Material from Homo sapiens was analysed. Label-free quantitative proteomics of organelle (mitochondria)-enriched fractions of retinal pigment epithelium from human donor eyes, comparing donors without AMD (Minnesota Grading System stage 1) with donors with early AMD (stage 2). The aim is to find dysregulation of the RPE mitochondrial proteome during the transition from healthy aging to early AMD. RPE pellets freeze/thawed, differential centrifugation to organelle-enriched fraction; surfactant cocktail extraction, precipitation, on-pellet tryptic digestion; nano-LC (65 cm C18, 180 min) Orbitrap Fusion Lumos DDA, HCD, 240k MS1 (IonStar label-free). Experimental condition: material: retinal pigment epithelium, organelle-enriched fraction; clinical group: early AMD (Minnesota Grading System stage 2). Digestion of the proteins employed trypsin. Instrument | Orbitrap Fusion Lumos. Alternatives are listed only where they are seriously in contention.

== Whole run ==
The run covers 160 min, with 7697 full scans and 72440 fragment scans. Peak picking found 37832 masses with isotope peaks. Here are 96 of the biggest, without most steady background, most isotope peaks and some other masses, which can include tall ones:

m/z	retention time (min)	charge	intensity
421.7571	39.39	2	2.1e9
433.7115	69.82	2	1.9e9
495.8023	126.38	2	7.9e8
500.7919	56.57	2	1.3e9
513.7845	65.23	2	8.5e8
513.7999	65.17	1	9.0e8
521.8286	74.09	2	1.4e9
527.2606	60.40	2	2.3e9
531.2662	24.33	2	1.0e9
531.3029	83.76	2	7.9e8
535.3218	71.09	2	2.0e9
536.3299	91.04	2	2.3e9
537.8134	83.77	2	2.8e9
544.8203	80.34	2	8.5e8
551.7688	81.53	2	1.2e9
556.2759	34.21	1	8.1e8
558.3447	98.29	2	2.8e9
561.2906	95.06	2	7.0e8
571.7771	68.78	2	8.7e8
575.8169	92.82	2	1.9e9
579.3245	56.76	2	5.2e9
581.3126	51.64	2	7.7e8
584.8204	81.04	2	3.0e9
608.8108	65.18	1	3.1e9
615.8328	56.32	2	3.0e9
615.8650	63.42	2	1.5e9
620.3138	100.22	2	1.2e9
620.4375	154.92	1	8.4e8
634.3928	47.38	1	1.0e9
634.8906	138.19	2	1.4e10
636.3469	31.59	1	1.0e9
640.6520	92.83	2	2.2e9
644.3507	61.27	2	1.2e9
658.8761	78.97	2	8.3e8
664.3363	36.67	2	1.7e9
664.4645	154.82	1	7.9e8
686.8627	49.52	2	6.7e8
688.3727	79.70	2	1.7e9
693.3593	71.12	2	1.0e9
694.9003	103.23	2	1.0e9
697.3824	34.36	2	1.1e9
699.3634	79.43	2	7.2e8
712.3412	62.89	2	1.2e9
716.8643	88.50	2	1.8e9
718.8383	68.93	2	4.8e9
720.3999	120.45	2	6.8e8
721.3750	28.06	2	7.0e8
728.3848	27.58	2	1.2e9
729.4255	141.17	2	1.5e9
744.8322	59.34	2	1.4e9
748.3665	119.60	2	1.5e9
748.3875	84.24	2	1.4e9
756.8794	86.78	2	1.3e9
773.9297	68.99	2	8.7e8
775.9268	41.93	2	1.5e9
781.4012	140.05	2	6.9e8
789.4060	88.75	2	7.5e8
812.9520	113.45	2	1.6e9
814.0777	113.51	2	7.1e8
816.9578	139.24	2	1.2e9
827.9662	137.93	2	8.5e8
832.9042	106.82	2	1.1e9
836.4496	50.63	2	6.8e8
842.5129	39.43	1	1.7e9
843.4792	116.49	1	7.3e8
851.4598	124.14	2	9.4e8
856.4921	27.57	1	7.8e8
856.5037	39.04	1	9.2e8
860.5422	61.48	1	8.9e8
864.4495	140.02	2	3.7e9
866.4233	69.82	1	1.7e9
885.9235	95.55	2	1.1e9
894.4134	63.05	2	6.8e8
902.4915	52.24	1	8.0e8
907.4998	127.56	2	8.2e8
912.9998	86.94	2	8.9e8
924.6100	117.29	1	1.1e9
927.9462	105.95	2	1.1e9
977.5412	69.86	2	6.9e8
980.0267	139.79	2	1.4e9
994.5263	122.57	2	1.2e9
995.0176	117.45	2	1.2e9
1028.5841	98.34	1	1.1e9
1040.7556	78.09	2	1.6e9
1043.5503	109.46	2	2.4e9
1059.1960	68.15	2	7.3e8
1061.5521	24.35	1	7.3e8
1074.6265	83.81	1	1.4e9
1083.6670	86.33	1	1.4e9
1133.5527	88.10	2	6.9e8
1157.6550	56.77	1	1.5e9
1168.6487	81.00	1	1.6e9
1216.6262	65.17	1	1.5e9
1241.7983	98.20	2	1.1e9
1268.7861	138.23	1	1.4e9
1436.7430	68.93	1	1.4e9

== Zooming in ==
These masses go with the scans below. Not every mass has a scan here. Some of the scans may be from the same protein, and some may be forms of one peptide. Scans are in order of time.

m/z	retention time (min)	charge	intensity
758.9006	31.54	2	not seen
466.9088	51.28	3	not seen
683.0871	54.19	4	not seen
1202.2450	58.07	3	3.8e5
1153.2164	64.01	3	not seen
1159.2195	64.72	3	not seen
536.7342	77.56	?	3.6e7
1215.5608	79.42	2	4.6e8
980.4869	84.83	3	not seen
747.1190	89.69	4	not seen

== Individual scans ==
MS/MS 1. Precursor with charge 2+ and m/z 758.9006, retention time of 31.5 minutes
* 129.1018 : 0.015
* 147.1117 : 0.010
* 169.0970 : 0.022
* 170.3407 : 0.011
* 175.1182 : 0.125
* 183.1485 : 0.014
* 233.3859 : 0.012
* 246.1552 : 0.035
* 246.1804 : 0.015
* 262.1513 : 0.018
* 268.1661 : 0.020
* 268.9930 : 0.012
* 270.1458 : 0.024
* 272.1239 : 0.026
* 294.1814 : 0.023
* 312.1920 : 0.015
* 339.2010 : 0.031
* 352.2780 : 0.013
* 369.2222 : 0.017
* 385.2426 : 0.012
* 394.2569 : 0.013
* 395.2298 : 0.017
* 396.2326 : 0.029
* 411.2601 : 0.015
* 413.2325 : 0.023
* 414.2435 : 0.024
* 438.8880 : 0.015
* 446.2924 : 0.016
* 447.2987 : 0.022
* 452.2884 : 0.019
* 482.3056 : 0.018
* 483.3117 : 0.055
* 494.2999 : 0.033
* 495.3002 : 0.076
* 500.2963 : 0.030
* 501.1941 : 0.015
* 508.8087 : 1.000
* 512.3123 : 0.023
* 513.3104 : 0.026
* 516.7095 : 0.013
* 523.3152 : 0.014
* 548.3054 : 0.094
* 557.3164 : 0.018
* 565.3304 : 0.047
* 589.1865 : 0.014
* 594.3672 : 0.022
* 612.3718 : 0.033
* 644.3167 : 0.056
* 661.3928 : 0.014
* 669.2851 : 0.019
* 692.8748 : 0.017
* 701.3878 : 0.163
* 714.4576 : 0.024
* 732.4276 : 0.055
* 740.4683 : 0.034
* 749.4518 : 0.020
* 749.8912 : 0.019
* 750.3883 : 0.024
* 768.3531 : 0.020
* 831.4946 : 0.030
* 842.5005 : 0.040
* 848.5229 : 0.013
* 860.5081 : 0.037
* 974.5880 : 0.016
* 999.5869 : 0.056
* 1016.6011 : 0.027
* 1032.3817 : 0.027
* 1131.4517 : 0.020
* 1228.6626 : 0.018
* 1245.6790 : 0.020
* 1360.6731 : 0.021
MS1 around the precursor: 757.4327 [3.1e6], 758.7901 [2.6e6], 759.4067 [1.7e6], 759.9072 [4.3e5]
Peak labels: 175.1182 y1; 565.3304 y4; 749.4518 y6; 848.5229 y7; 1016.6011 y9; 508.8087 y9++; 1245.6790 y12; 701.3878 y14++; 272.1239 b3; 501.1941 b6; 669.2851 b8; 768.3531 b9; 548.3054 y4-NH3; 661.3928 y5-NH3; 732.4276 y6-NH3; 831.4946 y7-NH3; 999.5869 y9-NH3; 500.2963 y9-NH3++; 557.3164 y10-H2O++; 1228.6626 y12-NH3; 692.8748 y14-NH3++; 749.8912 parent-H2O++; 750.3883 parent-NH3++; 169.0970 int. PA; 268.1661 int. PAV; 339.2010 int. PAVA; 452.2884 int. PAVAL
Best match: DGVGGDPAVALPHRR
Confidence in the match: confident, 99%
Could also be: none
Protein: Protein ERGIC-53 (LMAN1, P49257)

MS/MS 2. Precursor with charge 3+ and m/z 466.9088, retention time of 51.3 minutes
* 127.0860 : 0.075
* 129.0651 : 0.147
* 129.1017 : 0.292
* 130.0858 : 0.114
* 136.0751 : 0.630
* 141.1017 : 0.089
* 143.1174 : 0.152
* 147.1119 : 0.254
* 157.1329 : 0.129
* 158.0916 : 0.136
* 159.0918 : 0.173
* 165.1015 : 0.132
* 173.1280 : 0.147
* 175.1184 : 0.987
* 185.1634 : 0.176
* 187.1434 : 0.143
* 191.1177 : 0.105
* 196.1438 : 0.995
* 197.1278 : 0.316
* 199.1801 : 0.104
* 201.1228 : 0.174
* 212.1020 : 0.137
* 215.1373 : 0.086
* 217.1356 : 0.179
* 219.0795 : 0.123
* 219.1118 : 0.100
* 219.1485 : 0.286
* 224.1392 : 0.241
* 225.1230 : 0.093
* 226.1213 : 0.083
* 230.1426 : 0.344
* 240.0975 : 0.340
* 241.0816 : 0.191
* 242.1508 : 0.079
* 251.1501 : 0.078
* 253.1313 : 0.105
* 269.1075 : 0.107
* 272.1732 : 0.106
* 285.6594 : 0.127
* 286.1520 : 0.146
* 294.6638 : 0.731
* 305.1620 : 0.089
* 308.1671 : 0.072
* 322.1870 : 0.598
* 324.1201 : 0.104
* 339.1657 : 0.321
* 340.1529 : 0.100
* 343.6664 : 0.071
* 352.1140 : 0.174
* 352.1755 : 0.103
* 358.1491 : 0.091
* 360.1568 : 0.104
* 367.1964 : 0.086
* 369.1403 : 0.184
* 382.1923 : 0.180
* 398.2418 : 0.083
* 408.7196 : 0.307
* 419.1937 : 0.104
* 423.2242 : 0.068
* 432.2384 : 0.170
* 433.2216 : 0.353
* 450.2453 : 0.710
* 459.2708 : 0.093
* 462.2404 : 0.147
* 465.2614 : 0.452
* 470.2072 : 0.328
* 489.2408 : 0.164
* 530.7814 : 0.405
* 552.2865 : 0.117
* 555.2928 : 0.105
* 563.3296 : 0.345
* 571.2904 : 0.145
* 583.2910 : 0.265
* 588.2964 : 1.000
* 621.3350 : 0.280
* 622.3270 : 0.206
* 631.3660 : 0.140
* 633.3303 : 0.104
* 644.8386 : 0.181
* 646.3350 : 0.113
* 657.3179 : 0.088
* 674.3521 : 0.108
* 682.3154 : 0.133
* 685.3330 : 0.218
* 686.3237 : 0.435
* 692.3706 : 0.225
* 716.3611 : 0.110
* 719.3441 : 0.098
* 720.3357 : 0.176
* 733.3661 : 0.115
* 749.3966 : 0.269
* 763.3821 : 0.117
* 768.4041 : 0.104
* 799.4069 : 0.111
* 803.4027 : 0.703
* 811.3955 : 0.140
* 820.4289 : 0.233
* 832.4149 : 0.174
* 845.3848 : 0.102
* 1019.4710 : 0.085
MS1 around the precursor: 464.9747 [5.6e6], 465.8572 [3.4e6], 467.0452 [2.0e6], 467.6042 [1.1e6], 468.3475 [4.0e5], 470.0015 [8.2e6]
Peak labels: 175.1184 y1; 230.1426 y3++; 294.6638 y4++; 352.1755 y5++; 408.7196 y6++; 465.2614 y7++; 530.7814 y8++; 242.1508 b2; 339.1657 b3; 470.2072 b4; 583.2910 b5; 811.3955 b7; 158.0916 y1-NH3; 571.2904 y4-NH3; 285.6594 y4-H2O++; 286.1520 y4-NH3++; 685.3330 y5-H2O; 686.3237 y5-NH3; 343.6664 y5-NH3++; 799.4069 y6-NH3; 224.1392 b2-H2O; 225.1230 b2-NH3; 555.2928 a5
Best match: QLD[-18.0106]MILDEQRR
Confidence in the match: leaning, 70%
Could also be: none
Protein: Protein ERGIC-53 (LMAN1, P49257), if the peptide is right

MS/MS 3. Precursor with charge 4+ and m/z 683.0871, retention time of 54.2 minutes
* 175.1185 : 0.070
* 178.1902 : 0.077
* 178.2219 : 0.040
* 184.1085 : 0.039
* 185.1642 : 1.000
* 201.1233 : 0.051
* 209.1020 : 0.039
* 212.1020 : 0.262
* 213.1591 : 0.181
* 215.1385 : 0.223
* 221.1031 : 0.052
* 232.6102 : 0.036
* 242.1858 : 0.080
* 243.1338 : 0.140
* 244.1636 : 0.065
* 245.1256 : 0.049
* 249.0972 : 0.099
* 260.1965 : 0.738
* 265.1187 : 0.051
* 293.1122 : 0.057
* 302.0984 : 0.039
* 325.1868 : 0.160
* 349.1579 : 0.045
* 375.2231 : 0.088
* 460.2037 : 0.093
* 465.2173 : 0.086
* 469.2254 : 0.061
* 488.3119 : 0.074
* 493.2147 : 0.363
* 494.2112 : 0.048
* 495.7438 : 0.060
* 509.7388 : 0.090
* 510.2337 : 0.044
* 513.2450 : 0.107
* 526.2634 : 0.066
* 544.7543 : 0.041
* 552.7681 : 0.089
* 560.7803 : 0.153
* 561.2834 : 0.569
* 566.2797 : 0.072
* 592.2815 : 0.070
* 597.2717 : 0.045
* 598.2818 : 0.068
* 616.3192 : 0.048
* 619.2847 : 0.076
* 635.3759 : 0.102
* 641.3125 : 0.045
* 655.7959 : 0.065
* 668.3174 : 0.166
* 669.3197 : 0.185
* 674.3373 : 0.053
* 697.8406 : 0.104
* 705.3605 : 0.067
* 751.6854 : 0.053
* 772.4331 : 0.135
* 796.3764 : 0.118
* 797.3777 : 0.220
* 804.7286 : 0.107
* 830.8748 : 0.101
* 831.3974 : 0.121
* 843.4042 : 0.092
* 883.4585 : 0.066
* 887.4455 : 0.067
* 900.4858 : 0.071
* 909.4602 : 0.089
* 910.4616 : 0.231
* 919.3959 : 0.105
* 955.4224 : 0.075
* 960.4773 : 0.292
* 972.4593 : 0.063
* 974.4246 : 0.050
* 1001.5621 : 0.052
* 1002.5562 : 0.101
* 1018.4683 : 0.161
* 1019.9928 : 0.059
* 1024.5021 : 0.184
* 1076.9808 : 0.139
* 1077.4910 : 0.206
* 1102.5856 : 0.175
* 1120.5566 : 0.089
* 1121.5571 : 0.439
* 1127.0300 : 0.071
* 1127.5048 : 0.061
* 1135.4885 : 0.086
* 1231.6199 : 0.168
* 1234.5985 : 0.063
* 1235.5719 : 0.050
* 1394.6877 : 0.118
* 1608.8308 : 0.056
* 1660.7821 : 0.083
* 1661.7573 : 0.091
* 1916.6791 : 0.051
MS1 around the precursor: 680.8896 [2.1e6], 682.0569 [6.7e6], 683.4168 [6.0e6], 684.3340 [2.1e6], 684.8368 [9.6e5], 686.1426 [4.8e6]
Peak labels: 260.1965 y2; 375.2231 y3; 488.3119 y4; 635.3759 y5; 772.4331 y6; 900.4858 y7; 1102.5856 y9; 1231.6199 y10; 1394.6877 y11; 697.8406 y11++; 883.4585 y16++; 960.4773 y18++; 705.3605 y19+++; 1121.5571 y20++; 213.1591 b2; 616.3192 b6; 526.2634 b10++; 668.3174 b14++; 1235.5719 b23++; 242.1858 y2-H2O; 831.3974 y15-NH3++; 552.7681 b11-H2O++; 185.1642 a2; 460.2037 int. ETTQ; 513.2450 int. HFID
Best match: LVSGMQH[+57.0215]PGSAGGVYETTQHFIDIK
Confidence in the match: tentative, 55%
Could also be: LVSGM[+57.0215]QHPGSAGGVYETTQHFIDIK (doubtful, 10%)
The site of the modification is ambiguous.
Protein: Protein ERGIC-53 (LMAN1, P49257), if the peptide is right

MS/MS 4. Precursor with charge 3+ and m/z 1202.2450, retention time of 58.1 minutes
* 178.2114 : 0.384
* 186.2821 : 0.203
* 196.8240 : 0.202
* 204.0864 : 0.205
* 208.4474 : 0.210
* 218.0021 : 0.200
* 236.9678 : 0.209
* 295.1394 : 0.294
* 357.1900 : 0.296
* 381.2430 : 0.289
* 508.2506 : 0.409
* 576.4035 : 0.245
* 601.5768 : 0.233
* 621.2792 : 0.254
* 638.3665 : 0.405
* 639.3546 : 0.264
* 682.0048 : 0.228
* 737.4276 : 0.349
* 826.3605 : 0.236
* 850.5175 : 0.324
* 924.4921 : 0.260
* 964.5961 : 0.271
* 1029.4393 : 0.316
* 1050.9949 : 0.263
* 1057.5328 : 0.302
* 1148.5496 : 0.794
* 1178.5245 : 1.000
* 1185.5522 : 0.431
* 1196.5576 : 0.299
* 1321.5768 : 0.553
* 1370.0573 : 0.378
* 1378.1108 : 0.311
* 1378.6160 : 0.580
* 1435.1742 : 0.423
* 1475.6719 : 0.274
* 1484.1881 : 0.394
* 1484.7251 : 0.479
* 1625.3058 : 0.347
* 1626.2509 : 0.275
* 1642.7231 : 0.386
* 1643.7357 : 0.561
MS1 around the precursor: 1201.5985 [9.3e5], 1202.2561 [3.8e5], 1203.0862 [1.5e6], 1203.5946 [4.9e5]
Peak labels: 621.2792 y5; 1148.5496 y11; 1642.7231 y15; 1029.4393 y18++; 1178.5245 y21++; 1321.5768 y24++; 1378.1108 y25++; 1484.1881 y27++; 357.1900 b3; 638.3665 b6; 737.4276 b7; 850.5175 b8; 924.4921 b17++; 1475.6719 y27-NH3++; 508.2506 b5-NH3; 1196.5576 parent-NH3+++; 1378.6160 y25++ isotope; 1643.7357 y15 isotope
Best match: KNNPAIVIIGNN[+0.9840]GQIHYDHQNDGASQALASC[+57.0215]QR
Confidence in the match: fairly confident, 85%
Could also be: none
Protein: Protein ERGIC-53 (LMAN1, P49257)

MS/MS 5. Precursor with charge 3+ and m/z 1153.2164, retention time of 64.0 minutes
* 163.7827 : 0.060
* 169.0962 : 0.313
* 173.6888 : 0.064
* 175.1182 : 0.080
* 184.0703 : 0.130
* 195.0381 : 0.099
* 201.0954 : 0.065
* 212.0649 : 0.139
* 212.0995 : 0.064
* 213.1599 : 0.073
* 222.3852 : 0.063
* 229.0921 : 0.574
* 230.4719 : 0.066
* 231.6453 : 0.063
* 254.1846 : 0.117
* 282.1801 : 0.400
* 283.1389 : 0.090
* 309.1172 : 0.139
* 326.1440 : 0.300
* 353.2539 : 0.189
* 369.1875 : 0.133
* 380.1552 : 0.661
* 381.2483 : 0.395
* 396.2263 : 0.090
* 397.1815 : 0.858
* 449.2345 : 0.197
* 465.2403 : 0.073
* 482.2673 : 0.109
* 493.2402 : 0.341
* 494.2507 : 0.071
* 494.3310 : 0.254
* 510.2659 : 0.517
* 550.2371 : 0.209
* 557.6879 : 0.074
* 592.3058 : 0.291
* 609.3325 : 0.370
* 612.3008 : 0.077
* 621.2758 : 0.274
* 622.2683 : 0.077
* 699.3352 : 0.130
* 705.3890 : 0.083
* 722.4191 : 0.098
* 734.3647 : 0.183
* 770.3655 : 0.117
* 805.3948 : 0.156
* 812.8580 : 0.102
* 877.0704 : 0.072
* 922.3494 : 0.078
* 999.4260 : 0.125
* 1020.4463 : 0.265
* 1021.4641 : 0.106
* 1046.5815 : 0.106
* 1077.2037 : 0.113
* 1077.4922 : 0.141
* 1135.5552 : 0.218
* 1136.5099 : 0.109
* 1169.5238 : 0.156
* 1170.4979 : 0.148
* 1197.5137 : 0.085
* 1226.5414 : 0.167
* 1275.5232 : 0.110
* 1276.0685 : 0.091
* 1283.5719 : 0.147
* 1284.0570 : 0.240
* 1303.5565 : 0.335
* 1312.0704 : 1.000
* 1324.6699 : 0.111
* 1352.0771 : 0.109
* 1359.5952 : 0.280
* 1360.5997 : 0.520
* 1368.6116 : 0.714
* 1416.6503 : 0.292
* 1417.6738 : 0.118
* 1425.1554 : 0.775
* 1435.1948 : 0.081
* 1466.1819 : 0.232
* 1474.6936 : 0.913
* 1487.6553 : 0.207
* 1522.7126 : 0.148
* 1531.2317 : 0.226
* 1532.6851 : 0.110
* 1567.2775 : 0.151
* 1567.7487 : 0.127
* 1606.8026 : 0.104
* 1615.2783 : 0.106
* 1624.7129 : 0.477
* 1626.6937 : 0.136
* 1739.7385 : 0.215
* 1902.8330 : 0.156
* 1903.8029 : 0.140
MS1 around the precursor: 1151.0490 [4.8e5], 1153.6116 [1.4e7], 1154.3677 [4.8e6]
Peak labels: 175.1182 y1; 550.2371 y4; 621.2758 y5; 734.3647 y6; 805.3948 y7; 1359.5952 y13; 1487.6553 y14; 1624.7129 y15; 812.8580 y15++; 1739.7385 y16; 1020.4463 y18++; 1169.5238 y21++; 1226.5414 y22++; 1283.5719 y23++; 1312.0704 y24++; 1368.6116 y25++; 1425.1554 y26++; 1474.6936 y27++; 1531.2317 y28++; 1615.2783 y30++; 229.0921 b2; 326.1440 b3; 397.1815 b4; 510.2659 b5; 609.3325 b6; 722.4191 b7; 1303.5565 y24-NH3++; 1416.6503 y26-NH3++; 1466.1819 y27-NH3++; 1522.7126 y28-NH3++; 212.0649 b2-NH3; 309.1172 b3-NH3; 380.1552 b4-NH3; 493.2402 b5-NH3; 592.3058 b6-NH3; 705.3890 b7-NH3; 201.0954 a2; 369.1875 a4; 482.2673 a5; 169.0962 int. PA; 213.1599 int. IV; 282.1801 int. PAI; 283.1389 int. NPA; 381.2483 int. PAIV; 494.3310 int. PAIVI
Best match: NNPAIVIIGNNGQIHYDHQND[-18.0106]GASQALASC[+57.0215]QR
Confidence in the match: leaning, 65%
Could also be: NNPAIVIIGNNGQIHYDHQNDGAS[-18.0106]QALASC[+57.0215]QR (doubtful, 15%)
The site of the modification is ambiguous.
Protein: Protein ERGIC-53 (LMAN1, P49257)

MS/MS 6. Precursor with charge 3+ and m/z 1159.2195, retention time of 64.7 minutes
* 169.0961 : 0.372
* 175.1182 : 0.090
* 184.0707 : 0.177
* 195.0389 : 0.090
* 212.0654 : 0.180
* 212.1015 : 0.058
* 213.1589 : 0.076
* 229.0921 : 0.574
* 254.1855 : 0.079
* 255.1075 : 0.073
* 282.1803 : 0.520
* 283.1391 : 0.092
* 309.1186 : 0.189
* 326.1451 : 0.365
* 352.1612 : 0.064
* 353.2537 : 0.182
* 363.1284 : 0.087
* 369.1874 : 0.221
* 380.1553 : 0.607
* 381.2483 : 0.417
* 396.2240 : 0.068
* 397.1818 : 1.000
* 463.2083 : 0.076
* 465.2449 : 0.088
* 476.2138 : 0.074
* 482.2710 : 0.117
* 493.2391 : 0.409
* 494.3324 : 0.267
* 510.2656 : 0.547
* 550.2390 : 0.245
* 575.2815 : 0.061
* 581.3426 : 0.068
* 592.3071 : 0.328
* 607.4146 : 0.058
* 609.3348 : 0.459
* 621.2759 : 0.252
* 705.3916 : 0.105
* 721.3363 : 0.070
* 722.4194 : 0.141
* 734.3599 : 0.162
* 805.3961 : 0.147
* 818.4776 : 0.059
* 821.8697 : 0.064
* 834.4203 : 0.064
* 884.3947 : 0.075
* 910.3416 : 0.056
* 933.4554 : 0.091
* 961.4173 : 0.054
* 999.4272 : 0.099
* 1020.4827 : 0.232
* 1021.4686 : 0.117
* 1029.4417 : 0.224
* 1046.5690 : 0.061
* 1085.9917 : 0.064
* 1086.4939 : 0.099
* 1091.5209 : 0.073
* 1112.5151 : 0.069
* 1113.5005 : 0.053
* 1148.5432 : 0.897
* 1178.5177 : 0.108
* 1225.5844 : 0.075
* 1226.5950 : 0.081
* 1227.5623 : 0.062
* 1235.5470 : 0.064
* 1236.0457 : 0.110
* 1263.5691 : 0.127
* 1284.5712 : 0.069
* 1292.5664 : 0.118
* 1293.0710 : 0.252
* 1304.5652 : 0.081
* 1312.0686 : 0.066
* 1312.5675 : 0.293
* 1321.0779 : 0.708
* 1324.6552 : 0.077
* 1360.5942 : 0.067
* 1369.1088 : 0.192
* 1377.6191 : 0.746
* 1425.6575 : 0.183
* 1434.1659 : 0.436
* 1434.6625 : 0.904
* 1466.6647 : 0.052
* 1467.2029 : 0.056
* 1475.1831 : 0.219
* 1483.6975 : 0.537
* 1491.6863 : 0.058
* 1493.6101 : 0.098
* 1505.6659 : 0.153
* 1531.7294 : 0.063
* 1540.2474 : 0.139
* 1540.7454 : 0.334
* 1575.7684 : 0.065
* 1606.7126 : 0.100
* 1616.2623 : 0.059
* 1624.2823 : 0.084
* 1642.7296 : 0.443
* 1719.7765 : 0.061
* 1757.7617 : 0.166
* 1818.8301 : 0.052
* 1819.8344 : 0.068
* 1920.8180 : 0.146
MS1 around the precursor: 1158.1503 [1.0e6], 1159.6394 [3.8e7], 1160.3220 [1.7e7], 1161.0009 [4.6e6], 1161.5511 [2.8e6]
Compared with scan 4, the neutral mass is about 129.08 Da lighter. Recurring here: that scan's y5, y11, y15, y18++ and y21++.
Peak labels: 175.1182 y1; 463.2083 y3; 550.2390 y4; 621.2759 y5; 734.3599 y6; 805.3961 y7; 933.4554 y8; 1020.4827 y9; 1091.5209 y10; 1148.5432 y11; 1263.5691 y12; 1377.6191 y13; 1505.6659 y14; 1642.7296 y15; 821.8697 y15++; 1757.7617 y16; 1920.8180 y17; 1029.4417 y18++; 1085.9917 y19++; 1178.5177 y21++; 1235.5470 y22++; 1292.5664 y23++; 1321.0779 y24++; 1434.1659 y26++; 1483.6975 y27++; 1540.2474 y28++; 1575.7684 y29++; 1624.2823 y30++; 229.0921 b2; 326.1451 b3; 397.1818 b4; 510.2656 b5; 609.3348 b6; 722.4194 b7; 1360.5942 y13-NH3; 1312.0686 y24-H2O++; 1312.5675 y24-NH3++; 1369.1088 y25-NH3++; 1425.6575 y26-NH3++; 1475.1831 y27-NH3++; 1531.7294 y28-NH3++; 212.0654 b2-NH3; 309.1186 b3-NH3; 380.1553 b4-NH3; 493.2391 b5-NH3; 592.3071 b6-NH3; 705.3916 b7-NH3; 818.4776 b8-NH3; 369.1874 a4; 482.2710 a5; 581.3426 a6; 169.0961 int. PA; 212.1015 int. NP; 213.1589 int. IV; 282.1803 int. PAI; 283.1391 int. NPA; 381.2483 int. PAIV; 396.2240 int. NPAI; 494.3324 int. PAIVI; 607.4146 int. PAIVII; 1086.4939 y19++ isotope; 1236.0457 y22++ isotope; 1293.0710 y23++ isotope; 1434.6625 y26++ isotope; 1540.7454 y28++ isotope
Best match: NNPAIVIIGNNGQIHYDHQNDGASQALASC[+57.0215]QR
Confidence in the match: confident, 99%
Could also be: none
Protein: Protein ERGIC-53 (LMAN1, P49257)

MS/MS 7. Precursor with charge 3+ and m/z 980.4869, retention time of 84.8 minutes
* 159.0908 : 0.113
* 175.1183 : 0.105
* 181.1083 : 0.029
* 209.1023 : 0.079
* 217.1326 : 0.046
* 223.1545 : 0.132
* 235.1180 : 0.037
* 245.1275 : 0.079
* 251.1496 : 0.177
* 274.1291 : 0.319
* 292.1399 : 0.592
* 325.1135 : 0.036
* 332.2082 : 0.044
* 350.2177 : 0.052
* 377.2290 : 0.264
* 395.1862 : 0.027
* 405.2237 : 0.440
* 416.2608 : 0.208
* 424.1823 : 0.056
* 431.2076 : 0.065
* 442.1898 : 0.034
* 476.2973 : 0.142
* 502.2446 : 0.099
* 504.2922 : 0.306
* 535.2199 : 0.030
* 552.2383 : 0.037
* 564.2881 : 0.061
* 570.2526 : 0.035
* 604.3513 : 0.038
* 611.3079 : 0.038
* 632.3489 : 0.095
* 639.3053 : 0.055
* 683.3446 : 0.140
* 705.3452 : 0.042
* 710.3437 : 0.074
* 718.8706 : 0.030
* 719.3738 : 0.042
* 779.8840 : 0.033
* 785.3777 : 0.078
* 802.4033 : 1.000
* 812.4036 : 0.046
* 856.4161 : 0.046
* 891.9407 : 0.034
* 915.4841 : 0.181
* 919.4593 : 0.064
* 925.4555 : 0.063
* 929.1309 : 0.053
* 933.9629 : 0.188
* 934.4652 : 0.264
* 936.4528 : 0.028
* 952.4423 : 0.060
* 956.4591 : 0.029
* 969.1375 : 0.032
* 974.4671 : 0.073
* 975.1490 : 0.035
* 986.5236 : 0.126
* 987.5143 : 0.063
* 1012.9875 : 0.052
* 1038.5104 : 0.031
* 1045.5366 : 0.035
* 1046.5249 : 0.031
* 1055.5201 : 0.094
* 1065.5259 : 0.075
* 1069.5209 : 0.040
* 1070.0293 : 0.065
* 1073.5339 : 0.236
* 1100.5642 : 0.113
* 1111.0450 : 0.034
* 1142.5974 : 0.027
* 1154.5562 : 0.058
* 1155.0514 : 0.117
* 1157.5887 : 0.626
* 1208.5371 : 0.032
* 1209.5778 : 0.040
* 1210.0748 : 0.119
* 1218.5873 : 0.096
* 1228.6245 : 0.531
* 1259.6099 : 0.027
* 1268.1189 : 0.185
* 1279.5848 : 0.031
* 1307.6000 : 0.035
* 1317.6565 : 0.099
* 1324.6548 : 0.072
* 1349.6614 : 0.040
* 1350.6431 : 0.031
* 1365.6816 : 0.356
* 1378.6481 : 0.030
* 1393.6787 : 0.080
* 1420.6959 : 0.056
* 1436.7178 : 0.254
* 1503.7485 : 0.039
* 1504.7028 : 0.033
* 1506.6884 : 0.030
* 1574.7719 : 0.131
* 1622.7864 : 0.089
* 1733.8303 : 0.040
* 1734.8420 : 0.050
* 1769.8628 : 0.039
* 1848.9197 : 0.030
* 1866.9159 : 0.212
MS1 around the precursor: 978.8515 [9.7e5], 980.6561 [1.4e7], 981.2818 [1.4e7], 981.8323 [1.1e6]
Peak labels: 175.1183 y1; 416.2608 y3; 705.3452 y6; 802.4033 y7; 915.4841 y8; 986.5236 y9; 1100.5642 y10; 1157.5887 y11; 1228.6245 y12; 1365.6816 y13; 683.3446 y13++; 1436.7178 y14; 718.8706 y14++; 1622.7864 y15; 1769.8628 y16; 1866.9159 y17; 933.9629 y17++; 1111.0450 y21++; 1154.5562 y22++; 1218.5873 y23++; 1268.1189 y24++; 1324.6548 y25++; 929.1309 y26+++; 292.1399 b3; 405.2237 b4; 504.2922 b5; 632.3489 b6; 974.4671 b10; 1073.5339 b11; 1317.6565 b13; 1574.7719 b15; 856.4161 b16++; 891.9407 b17++; 1012.9875 b20++; 1069.5209 b21++; 785.3777 y7-NH3; 710.3437 y14-NH3++; 1848.9197 y17-H2O; 925.4555 y17-NH3++; 1209.5778 y23-H2O++; 1210.0748 y23-NH3++; 1259.6099 y24-NH3++; 274.1291 b3-H2O; 956.4591 b10-H2O; 1055.5201 b11-H2O; 377.2290 a4; 476.2973 a5; 604.3513 a6; 1045.5366 a11; 181.1083 int. AH-CO; 209.1023 int. AH; 217.1326 int. PF-CO; 223.1545 int. HL-CO; 235.1180 int. PH; 245.1275 int. PF; 251.1496 int. HL; 350.2177 int. HLV; 431.2076 int. PFW; 502.2446 int. PFWA; 639.3053 int. PFWAH; 159.0908 W immonium; 719.3738 y14++ isotope; 934.4652 y17++ isotope; 1070.0293 b21++ isotope; 1155.0514 y22++ isotope
Best match: GPHLVQSD[-18.0106]GTVPFWAHAGNAIPSSDQIR
Confidence in the match: leaning, 65%
Could also be: GPHLVQSDGT[-18.0106]VPFWAHAGNAIPSSDQIR (doubtful, 25%)
The site of the modification is ambiguous.
Protein: Protein ERGIC-53 (LMAN1, P49257)

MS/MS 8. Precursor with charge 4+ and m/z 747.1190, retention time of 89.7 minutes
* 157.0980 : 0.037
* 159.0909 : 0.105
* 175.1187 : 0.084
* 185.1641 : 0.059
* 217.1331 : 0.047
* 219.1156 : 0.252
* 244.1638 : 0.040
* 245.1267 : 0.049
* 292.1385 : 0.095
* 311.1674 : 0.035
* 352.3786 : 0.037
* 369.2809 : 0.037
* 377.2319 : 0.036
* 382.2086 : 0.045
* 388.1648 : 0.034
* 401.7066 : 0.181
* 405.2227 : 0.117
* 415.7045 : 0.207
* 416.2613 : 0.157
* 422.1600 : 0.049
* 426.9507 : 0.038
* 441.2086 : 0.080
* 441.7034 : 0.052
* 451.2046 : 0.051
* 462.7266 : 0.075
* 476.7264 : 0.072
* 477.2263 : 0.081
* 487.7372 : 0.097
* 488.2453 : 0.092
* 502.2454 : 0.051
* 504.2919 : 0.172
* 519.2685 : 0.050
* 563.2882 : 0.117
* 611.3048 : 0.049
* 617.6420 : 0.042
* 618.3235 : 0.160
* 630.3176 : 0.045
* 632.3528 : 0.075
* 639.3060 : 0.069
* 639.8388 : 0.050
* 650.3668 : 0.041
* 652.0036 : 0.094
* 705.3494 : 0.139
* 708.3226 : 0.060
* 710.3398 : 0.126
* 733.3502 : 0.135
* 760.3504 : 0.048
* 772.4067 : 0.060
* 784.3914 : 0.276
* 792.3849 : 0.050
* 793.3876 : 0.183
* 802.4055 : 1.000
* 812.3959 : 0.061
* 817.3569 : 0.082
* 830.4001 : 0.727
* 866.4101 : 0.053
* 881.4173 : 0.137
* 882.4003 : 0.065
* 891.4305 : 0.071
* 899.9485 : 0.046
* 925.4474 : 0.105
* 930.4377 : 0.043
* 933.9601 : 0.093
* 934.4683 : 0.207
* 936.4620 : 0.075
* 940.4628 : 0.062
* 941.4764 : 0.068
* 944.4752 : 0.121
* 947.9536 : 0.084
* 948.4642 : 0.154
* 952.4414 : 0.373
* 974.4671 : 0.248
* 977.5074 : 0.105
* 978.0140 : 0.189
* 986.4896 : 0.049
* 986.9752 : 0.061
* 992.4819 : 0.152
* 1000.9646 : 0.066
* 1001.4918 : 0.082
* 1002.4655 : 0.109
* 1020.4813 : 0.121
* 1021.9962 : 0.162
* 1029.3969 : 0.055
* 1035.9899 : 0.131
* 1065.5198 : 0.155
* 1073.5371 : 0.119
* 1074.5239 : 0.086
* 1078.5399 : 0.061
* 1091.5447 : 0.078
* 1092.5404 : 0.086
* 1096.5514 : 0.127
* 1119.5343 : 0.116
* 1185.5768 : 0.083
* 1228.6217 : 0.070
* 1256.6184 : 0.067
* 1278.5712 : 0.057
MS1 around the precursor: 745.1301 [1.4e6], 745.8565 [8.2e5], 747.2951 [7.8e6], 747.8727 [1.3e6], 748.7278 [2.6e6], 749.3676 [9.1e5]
Peak labels: 175.1187 y1; 416.2613 y3; 618.3235 y5; 733.3502 y6; 830.4001 y7; 415.7045 y7++; 1185.5768 y11; 1256.6184 y12; 947.9536 y17++; 944.4752 y26+++; 292.1385 b3; 405.2227 b4; 504.2919 b5; 632.3528 b6; 891.4305 b9; 992.4819 b10; 1091.5447 b11; 986.4896 b19++; 1021.9962 b20++; 1078.5399 b21++; 812.3959 y7-H2O; 974.4671 b10-H2O; 487.7372 b10-H2O++; 1073.5371 b11-H2O; 1074.5239 b11-NH3; 377.2319 a4; 502.2454 int. PFWA; 639.3060 int. PFWAH; 710.3398 int. PFWAHA; 159.0909 W immonium; 1092.5404 b11 isotope
Best match: GPHLVQSDGTVPFWAHAGNAIPS[+27.9949]SDQIR
Confidence in the match: leaning, 80%
Could also be: GPHLVQSDGTVPFWAHAGNAIPSS[+27.9949]DQIR (doubtful, 5%)
The site of the modification is ambiguous.
Protein: Protein ERGIC-53 (LMAN1, P49257)

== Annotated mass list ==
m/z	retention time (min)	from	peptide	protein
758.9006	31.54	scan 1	DGVGGDPAVALPHRR	LMAN1
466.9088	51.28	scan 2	QLD[-18.0106]MILDEQRR (uncertain)	LMAN1, if the peptide is right
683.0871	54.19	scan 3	LVSGMQH[+57.0215]PGSAGGVYETTQHFIDIK (uncertain)	LMAN1, if the peptide is right
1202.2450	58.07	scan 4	KNNPAIVIIGNN[+0.9840]GQIHYDHQNDGASQALASC[+57.0215]QR	LMAN1
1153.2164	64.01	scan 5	NNPAIVIIGNNGQIHYDHQND[-18.0106]GASQALASC[+57.0215]QR (site uncertain)	LMAN1
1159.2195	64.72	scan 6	NNPAIVIIGNNGQIHYDHQNDGASQALASC[+57.0215]QR	LMAN1
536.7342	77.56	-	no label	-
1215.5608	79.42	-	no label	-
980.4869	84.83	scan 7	GPHLVQSD[-18.0106]GTVPFWAHAGNAIPSSDQIR (site uncertain)	LMAN1
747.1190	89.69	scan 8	GPHLVQSDGTVPFWAHAGNAIPS[+27.9949]SDQIR (site uncertain)	LMAN1

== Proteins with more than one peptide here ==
- Scans 1, 4, 5, 6, 7 and 8: 4 peptides of Protein ERGIC-53 (LMAN1, P49257). These scans cover residues 31-45, 54-81 and 160-192 of its 510 residues. Scans 2 and 3 may belong here too.